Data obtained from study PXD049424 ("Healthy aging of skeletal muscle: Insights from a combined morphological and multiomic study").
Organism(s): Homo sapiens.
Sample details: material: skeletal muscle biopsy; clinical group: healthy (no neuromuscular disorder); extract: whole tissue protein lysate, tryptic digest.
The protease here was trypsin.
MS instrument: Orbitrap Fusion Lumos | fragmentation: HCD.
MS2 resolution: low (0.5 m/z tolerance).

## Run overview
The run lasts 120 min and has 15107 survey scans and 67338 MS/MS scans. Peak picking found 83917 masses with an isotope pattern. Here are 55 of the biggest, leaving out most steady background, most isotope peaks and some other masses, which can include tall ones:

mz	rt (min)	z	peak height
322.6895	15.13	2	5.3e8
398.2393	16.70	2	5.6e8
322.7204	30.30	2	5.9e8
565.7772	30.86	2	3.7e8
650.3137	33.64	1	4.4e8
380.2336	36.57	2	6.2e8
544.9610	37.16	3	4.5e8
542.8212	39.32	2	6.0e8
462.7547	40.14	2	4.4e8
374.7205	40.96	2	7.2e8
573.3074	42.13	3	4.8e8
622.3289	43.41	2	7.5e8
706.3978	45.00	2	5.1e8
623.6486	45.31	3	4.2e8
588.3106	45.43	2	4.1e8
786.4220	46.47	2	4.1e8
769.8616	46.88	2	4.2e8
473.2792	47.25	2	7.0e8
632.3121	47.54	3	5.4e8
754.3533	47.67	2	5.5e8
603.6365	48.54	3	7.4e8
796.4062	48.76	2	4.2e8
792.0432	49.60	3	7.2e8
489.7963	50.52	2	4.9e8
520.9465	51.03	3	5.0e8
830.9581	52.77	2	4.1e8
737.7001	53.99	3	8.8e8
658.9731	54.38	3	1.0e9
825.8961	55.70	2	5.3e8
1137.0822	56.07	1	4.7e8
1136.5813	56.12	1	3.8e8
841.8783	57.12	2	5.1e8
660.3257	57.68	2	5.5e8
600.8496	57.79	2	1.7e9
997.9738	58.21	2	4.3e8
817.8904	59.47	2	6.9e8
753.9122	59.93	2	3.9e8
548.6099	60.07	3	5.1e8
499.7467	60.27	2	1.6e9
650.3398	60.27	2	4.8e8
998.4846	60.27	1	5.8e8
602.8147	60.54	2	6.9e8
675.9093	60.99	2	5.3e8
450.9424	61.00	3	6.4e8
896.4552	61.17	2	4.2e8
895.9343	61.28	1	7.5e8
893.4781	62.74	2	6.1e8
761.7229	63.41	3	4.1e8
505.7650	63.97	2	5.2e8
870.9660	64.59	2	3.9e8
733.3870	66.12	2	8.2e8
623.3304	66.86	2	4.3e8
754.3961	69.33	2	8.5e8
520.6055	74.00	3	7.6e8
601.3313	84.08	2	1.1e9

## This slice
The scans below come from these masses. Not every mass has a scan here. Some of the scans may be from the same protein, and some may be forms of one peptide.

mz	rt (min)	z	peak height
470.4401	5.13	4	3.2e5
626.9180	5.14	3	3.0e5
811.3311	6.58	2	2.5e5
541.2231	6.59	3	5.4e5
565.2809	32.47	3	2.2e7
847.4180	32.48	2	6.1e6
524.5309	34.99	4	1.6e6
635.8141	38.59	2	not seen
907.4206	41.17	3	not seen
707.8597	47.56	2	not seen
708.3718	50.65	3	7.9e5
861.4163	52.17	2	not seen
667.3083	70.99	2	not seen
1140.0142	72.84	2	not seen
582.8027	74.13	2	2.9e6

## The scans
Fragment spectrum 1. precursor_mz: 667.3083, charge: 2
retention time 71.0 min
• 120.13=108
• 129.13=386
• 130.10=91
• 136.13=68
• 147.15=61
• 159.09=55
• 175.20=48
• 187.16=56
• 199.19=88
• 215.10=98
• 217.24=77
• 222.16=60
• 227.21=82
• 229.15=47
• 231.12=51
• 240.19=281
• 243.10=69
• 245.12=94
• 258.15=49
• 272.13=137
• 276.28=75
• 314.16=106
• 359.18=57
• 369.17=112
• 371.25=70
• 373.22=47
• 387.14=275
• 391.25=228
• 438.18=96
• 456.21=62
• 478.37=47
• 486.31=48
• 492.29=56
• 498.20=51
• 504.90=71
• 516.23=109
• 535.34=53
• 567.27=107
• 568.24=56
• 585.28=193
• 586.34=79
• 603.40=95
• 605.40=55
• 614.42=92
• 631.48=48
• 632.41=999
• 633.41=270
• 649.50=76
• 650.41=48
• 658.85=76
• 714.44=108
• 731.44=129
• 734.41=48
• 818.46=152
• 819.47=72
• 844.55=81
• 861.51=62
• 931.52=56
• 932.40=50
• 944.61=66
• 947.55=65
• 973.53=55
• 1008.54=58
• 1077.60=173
What it could be:
- [Formyl]-WGDESVPGSPFK - fairly confident, 90%
Fragment assignments:
mz,ion
120.13,immonium F
129.13,y1-H2O
147.15,y1
159.09,immonium W
187.16,a1
215.10,b1
272.13,b2
276.28,y2-H2O
359.18,a3
369.17,b3-H2O
373.22,y3-H2O
387.14,b3
391.25,y3
478.37,y4
498.20,b4-H2O
516.23,b4
535.34,y5
585.28,b5-H2O
586.34,b5-H2O 13C
603.40,b5
614.42,y6-H2O
632.41,y6
633.41,y6 13C
714.44,y7-NH3
731.44,y7
818.46,y8
819.47,y8 13C
947.55,y9

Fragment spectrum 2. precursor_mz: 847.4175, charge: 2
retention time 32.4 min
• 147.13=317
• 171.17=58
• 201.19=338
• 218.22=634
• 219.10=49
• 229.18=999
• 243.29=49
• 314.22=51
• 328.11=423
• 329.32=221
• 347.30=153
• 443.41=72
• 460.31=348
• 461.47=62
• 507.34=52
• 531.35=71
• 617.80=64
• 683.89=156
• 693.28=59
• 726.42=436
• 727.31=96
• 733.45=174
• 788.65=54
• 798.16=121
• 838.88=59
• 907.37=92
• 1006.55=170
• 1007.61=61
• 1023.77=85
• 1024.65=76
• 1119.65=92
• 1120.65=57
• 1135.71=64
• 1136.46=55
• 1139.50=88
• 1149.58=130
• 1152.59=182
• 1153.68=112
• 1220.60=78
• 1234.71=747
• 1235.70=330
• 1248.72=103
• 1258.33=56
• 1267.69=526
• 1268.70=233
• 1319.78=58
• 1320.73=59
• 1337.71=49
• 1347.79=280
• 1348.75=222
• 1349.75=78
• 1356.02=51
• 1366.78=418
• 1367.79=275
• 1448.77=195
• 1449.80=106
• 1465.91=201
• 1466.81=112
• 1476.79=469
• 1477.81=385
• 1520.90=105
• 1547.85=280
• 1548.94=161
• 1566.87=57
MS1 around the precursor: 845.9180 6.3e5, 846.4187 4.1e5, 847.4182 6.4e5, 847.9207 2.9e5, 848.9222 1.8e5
What it could be:
- VEVVDEERYDIEAK - confident, 99%
Fragment assignments:
mz,ion
147.13,y1
201.19,a2
218.22,y2
229.18,b2
328.11,b3
347.30,y3
443.41,y4-NH3
460.31,y4
461.47,y4 13C
683.89,y11^2
733.45,y12^2
798.16,y13^2
1006.55,y8-NH3
1007.61,y8-NH3 13C
1023.77,y8
1119.65,b9
1120.65,b9 13C
1135.71,y9-NH3
1152.59,y9
1153.68,y9 13C
1234.71,b10
1235.70,b10 13C
1267.69,y10
1268.70,y10 13C
1319.78,a11
1347.79,b11
1366.78,y11
1367.79,y11 13C
1448.77,y12-NH3 or a12
1465.91,y12
1466.81,y12 13C
1476.79,b12
1477.81,b12 13C
1547.85,b13
1548.94,b13 13C

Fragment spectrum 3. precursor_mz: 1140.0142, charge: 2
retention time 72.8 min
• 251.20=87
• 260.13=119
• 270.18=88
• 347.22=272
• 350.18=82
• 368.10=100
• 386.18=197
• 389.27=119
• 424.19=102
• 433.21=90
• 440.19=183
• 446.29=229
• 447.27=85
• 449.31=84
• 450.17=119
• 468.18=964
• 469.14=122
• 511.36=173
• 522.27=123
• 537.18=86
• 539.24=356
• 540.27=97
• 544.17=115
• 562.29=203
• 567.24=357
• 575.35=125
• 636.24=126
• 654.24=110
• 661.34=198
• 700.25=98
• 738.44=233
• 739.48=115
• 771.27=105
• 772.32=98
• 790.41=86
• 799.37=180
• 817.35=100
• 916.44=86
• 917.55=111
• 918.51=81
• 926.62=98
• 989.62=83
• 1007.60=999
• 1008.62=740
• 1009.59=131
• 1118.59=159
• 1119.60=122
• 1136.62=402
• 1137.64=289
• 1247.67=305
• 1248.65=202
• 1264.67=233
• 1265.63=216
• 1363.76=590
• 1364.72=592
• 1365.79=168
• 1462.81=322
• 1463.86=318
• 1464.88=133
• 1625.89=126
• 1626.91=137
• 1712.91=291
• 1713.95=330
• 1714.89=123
What it could be:
- DGSC[Trioxidation]GVSYVVQEPGDYEVSIK - fairly confident, 85%
Fragment assignments:
mz,ion
260.13,b3
347.22,y3
440.19,a5
446.29,y4
447.27,y4 13C
450.17,b5-H2O
468.18,b5
469.14,b5 13C
539.24,a6
567.24,b6
575.35,y5
636.24,b7-H2O
654.24,b7
738.44,y6
739.48,y6 13C
799.37,b8-H2O
817.35,b8
916.44,b9
989.62,y9-H2O
1007.60,y9
1008.62,y9 13C
1118.59,y10-H2O
1136.62,y10
1137.64,y10 13C
1247.67,y11-NH3
1248.65,y11-NH3 13C
1264.67,y11
1265.63,y11 13C
1363.76,y12
1364.72,y12 13C
1462.81,y13
1463.86,y13 13C
1625.89,y14
1626.91,y14 13C
1712.91,y15
1713.95,y15 13C

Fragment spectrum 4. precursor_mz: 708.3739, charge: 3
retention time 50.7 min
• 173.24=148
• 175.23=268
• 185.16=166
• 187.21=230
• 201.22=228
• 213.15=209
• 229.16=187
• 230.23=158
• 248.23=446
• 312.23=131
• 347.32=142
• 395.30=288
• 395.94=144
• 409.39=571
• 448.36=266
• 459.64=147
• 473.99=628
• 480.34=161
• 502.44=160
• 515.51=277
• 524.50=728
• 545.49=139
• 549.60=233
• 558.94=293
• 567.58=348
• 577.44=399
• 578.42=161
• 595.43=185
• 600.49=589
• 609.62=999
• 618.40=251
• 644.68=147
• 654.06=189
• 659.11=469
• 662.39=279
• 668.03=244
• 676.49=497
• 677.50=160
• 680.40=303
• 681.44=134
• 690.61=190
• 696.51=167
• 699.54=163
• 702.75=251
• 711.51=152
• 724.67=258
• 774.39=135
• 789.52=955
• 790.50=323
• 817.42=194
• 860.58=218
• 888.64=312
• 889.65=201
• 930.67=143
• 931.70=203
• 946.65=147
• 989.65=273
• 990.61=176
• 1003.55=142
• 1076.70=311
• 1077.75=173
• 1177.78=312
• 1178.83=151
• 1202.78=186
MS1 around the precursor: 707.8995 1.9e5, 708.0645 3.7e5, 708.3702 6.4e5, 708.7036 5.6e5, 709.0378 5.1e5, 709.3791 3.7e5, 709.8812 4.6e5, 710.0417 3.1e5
What it could be:
- [Formyl]-LSGGHSLHETSTVLVETVTK - leaning, 75%
- LS[Formyl]GGHSLHETSTVLVETVTK - doubtful, 5%
Fragment assignments for the first candidate:
mz,ion
201.22,a2
229.16,b2
248.23,y2
347.32,y3
395.30,y7^2
409.39,b8^2
448.36,y4
473.99,b9^2
480.34,b5
515.51,b10-H2O^2
524.50,b10^2
558.94,b11-H2O^2
577.44,y5
578.42,y5 13C
618.40,b12^2
654.06,y12^2
662.39,b7-H2O
668.03,b13^2
676.49,y6
677.50,y6 13C
680.40,b7
681.44,b7 13C
702.75,precursor-H2O^3
724.67,b14^2
789.52,y7
790.50,y7 13C
817.42,b8
888.64,y8
889.65,y8 13C
946.65,b9
989.65,y9
990.61,y9 13C
1076.70,y10
1077.75,y10 13C
1177.78,y11
1178.83,y11 13C

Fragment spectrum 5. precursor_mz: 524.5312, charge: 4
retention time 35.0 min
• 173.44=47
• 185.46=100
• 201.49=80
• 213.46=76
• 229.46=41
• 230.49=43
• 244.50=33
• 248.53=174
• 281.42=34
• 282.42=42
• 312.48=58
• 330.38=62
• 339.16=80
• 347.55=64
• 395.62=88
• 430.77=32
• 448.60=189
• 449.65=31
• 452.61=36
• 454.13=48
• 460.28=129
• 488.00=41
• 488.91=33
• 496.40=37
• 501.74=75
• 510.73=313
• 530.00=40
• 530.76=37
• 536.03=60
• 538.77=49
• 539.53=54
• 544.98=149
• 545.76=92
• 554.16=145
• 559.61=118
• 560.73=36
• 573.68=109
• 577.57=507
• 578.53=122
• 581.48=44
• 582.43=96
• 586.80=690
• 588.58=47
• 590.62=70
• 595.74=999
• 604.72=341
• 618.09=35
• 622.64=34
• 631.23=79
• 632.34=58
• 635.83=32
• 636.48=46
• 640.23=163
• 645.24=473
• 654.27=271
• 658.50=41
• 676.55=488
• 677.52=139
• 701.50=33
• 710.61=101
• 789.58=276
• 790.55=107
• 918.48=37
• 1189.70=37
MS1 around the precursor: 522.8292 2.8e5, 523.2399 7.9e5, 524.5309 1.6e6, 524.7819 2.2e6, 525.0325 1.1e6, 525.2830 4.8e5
What it could be:
- LSGGHSLHETSTVLVETVTK - confident, 99%
Fragment assignments:
mz,ion
173.44,a2
201.49,b2
248.53,y2
330.38,y3-NH3
339.16,y6^2
347.55,y3
395.62,b8^2 or y7^2
448.60,y4
449.65,y4 13C
510.73,b10^2
539.53,b6
544.98,b11-H2O^2
554.16,b11^2
559.61,y5-H2O
560.73,y5-H2O 13C
577.57,y5
578.53,y5 13C
595.74,b12-H2O^2
604.72,b12^2
645.24,b13-H2O^2 or y12-H2O^2
654.27,y12^2 or b13^2
658.50,y6-H2O
676.55,y6
677.52,y6 13C
710.61,b14^2
789.58,y7 or b8
918.48,b9
1189.70,b12-H2O

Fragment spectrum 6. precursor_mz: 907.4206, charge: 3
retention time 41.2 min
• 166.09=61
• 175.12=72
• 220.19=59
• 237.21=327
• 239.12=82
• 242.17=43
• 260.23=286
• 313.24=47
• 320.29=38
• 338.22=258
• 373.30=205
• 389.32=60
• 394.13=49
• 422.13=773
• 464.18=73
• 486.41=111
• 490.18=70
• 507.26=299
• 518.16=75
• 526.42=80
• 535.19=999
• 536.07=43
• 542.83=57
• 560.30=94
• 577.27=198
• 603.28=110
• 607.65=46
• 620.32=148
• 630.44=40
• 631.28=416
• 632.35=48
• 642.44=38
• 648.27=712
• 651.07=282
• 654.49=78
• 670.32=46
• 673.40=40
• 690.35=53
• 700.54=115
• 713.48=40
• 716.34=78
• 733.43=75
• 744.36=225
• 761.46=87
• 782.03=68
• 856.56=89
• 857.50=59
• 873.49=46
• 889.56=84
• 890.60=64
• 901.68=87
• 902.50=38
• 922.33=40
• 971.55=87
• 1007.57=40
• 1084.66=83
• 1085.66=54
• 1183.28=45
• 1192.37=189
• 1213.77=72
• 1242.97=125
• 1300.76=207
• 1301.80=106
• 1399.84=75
What it could be:
- VHTPSGAVEEC[Trioxidation]YVSELDSDKHTIR - fairly confident, 90%
Fragment assignments:
mz,ion
175.12,y1
237.21,b2
320.29,b3-H2O
338.22,b3
389.32,y3
486.41,y8^2
526.42,y4
542.83,y9^2
651.07,y11^2
654.49,y5
700.54,y12^2
782.03,y13^2
856.56,y7
901.68,precursor-H2O^3
971.55,y8
1007.57,b10
1084.66,y9
1085.66,y9 13C
1183.28,y21-H2O^2
1192.37,y21^2
1213.77,y10
1242.97,y22^2
1300.76,y11
1301.80,y11 13C
1399.84,y12

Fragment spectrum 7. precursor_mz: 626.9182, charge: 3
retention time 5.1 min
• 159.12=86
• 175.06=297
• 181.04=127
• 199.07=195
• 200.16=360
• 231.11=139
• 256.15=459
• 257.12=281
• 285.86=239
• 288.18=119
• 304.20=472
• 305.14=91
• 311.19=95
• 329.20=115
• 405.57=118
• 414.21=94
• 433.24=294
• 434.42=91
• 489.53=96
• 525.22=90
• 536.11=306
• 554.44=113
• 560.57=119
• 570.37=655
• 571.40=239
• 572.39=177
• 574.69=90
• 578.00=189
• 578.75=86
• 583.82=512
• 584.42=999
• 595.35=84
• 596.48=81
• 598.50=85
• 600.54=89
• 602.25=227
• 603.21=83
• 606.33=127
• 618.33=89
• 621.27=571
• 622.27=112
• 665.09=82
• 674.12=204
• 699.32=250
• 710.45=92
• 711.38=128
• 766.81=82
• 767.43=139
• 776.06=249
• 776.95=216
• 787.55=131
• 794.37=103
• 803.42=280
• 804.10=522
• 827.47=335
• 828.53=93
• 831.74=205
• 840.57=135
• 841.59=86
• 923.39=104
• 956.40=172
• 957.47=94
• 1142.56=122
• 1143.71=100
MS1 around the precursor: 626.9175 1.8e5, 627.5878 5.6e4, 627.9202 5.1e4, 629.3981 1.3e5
What it could be:
- AKEC[Glutathione]WEQEHEER - fairly confident, 90%
Fragment assignments:
mz,ion
159.12,immonium W
175.06,y1
200.16,b2
285.86,y4^2
304.20,y2
311.19,b3-H2O
329.20,b3
414.21,y6^2
433.24,y3
434.42,y3 13C
570.37,y4
571.40,y4 13C
621.27,precursor-H2O^3
699.32,y5
776.06,y9^2
827.47,y6
828.53,y6 13C
840.57,y10^2
923.39,b5
956.40,y7
957.47,y7 13C
1142.56,y8
1143.71,y8 13C

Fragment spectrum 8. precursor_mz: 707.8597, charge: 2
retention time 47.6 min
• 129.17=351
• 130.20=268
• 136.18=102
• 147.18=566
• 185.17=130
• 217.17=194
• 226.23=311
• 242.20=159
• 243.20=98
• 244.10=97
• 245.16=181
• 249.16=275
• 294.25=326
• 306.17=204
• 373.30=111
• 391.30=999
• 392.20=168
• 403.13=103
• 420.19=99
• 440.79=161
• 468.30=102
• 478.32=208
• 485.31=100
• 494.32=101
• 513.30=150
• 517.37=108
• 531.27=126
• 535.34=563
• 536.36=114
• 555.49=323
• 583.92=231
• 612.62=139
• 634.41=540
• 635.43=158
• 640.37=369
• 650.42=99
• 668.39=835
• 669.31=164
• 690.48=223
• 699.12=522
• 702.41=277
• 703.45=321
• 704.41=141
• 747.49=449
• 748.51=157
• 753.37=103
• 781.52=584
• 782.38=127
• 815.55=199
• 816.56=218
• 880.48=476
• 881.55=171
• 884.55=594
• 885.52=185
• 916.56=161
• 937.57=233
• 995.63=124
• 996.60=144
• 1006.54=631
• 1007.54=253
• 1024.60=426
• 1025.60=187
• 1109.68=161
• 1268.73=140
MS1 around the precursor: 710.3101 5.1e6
What it could be:
- [Formyl]-YGGPQHIVGSPFK - fairly confident, 90%
Fragment assignments:
mz,ion
129.17,y1-H2O
136.18,immonium Y
147.18,y1
249.16,b2
294.25,y2
306.17,b3
373.30,y3-H2O
391.30,y3
392.20,y3 13C
403.13,b4
440.79,b8^2
478.32,y4
513.30,b5-H2O
517.37,y5-H2O
531.27,b5
535.34,y5
536.36,y5 13C
555.49,y10^2
583.92,y11^2
612.62,y12^2
634.41,y6
635.43,y6 13C
650.42,b6-H2O
668.39,b6
669.31,b6 13C
699.12,precursor-H2O^2
747.49,y7
748.51,y7 13C
781.52,b7
782.38,b7 13C
880.48,b8
881.55,b8 13C
884.55,y8
885.52,y8 13C
937.57,b9
995.63,y9-NH3
996.60,a10
1006.54,b10-H2O
1024.60,b10
1025.60,b10 13C
1109.68,y10
1268.73,b12

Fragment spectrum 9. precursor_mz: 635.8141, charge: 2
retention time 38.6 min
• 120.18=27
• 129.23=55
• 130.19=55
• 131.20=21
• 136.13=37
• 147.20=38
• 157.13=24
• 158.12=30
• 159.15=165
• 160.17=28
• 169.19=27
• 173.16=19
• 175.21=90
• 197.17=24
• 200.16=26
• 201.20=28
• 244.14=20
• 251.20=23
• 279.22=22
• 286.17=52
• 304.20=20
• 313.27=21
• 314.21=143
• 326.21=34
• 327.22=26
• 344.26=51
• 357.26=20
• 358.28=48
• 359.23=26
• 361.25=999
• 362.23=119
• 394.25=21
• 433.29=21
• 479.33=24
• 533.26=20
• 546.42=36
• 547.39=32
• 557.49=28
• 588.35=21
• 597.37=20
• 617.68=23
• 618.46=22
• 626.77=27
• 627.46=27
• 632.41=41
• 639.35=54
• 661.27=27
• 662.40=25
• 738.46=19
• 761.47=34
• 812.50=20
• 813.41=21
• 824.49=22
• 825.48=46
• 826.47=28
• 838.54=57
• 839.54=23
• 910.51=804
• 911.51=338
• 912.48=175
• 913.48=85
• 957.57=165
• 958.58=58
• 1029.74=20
What it could be:
- [Formyl]-ERPVEVGDWR - leaning, 75%
Fragment assignments:
mz,ion
159.15,immonium W
175.21,y1
286.17,a2
314.21,b2
344.26,y2-NH3
361.25,y2
362.23,y2 13C
394.25,b3-NH3
479.33,y8^2
533.26,y4
632.41,y5
639.35,b5
738.46,b6
761.47,y6
910.51,b8
911.51,b8 13C
957.57,y8
958.58,y8 13C

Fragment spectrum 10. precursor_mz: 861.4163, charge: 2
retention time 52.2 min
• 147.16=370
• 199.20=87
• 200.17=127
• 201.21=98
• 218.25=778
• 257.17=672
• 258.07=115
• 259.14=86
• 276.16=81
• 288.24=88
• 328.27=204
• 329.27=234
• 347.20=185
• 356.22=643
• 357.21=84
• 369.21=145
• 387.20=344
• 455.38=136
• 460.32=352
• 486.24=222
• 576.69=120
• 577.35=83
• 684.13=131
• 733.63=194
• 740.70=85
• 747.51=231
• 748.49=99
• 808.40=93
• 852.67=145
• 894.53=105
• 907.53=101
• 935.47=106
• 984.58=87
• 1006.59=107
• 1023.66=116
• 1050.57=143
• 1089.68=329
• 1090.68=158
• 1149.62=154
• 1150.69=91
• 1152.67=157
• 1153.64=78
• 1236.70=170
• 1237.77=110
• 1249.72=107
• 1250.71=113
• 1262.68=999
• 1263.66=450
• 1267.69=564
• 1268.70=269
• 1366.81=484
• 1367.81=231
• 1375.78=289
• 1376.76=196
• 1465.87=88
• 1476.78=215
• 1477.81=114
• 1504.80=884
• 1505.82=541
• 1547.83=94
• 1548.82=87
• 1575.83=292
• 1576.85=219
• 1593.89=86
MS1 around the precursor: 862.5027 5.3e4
Compared with scan 2, this peptide measures about 28.00 Da heavier. Shared peaks include scan 2's y4, y8, y9, y10, y11, y11^2, y12 and y12^2. Shifted by that mass: scan 2's b2 to 257.17, b3 to 356.22, b10 to 1262.68, b11 to 1375.78, b12 to 1504.80.
What it could be:
- [Formyl]-VEVVDEERYDIEAK - fairly confident, 85%
Fragment assignments:
mz,ion
147.16,y1
200.17,y2-H2O
218.25,y2
257.17,b2
328.27,a3
329.27,y3-H2O
347.20,y3
356.22,b3
357.21,b3 13C
455.38,b4
460.32,y4
684.13,y11^2
733.63,y12^2
852.67,precursor-H2O^2
894.53,y7
984.58,b8
1006.59,y8-NH3
1023.66,y8
1152.67,y9
1153.64,y9 13C
1249.72,y10-H2O
1250.71,y10-NH3
1262.68,b10
1263.66,b10 13C
1267.69,y10
1268.70,y10 13C
1366.81,y11
1367.81,y11 13C
1375.78,b11
1376.76,b11 13C
1465.87,y12
1476.78,a12
1504.80,b12
1505.82,b12 13C
1547.83,a13
1575.83,b13

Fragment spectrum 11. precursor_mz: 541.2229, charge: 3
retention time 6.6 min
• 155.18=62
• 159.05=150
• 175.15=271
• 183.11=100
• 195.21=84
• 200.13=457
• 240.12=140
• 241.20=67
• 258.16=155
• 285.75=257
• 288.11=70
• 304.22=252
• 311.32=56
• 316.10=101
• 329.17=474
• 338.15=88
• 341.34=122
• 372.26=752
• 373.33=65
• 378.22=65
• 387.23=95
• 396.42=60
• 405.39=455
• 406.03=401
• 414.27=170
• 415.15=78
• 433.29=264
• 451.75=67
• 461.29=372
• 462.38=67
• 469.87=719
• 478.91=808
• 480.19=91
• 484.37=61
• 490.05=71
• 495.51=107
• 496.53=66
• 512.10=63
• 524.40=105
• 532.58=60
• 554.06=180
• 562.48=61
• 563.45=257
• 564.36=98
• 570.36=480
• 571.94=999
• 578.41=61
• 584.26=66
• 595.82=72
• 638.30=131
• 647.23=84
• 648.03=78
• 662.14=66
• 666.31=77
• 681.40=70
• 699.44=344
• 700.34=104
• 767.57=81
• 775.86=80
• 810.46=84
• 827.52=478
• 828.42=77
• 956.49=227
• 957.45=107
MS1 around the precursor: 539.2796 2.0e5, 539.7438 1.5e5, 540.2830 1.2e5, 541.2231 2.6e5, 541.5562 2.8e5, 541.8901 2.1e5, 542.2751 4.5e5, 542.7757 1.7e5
Against scan 7, this peptide measures about 257.09 Da lighter. The peaks in common include scan 7's y2, y3, y4, y4^2, y5, y6, y6^2 and y7. Shifted by that mass, divided by the ion's charge: scan 7's b5 to 666.31, y9^2 to 647.23.
What it could be:
- AKEC[Trioxidation]WEQEHEER - fairly confident, 90%
Fragment assignments:
mz,ion
159.05,immonium W
175.15,y1
183.11,b2-NH3
200.13,b2
285.75,y4^2
304.22,y2
311.32,b3-H2O
329.17,b3
405.39,y6-H2O^2
414.27,y6^2
433.29,y3
478.91,y7^2
480.19,b4
570.36,y4
571.94,y8^2
638.30,a5 or y9-H2O^2
647.23,y9^2
666.31,b5
681.40,y5-H2O
699.44,y5
700.34,y5 13C
775.86,y11^2
810.46,y6-NH3
827.52,y6
828.42,y6 13C
956.49,y7
957.45,y7 13C

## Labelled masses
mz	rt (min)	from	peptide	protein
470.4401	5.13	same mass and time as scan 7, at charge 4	AKEC[Glutathione]WEQEHEER	TNNI1
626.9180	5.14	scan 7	AKEC[Glutathione]WEQEHEER	TNNI1
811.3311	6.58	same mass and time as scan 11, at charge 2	AKEC[Trioxidation]WEQEHEER	TNNI1
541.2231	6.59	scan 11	AKEC[Trioxidation]WEQEHEER	TNNI1
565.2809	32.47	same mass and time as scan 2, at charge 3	VEVVDEERYDIEAK	TNNI1
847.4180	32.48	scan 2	VEVVDEERYDIEAK	TNNI1
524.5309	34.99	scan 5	LSGGHSLHETSTVLVETVTK	FLNC
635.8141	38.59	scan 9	[Formyl]-ERPVEVGDWR (uncertain)	TNNI1, if the peptide is right
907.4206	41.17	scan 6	VHTPSGAVEEC[Trioxidation]YVSELDSDKHTIR	FLNC
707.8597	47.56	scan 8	[Formyl]-YGGPQHIVGSPFK	FLNC
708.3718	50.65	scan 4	[Formyl]-LSGGHSLHETSTVLVETVTK (uncertain)	FLNC, if the peptide is right
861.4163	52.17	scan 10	[Formyl]-VEVVDEERYDIEAK	TNNI1
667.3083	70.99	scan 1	[Formyl]-WGDESVPGSPFK	FLNC
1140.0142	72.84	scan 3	DGSC[Trioxidation]GVSYVVQEPGDYEVSIK	FLNC
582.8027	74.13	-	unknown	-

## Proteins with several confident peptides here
- Scans 1, 3, 5, 6 and 8: 5 peptides of Filamin-C (FLNC, Q14315). These scans cover residues 2366-2386, 2444-2467, 2577-2589, 2597-2616 and 2710-2721 of its 2725 residues. Scan 4 may belong here too.
- Scans 2, 7, 10 and 11: 2 peptides of Troponin I, slow skeletal muscle (TNNI1, P19237). These scans cover residues 26-37 and 73-86 of its 187 residues. Scan 9 may belong here too.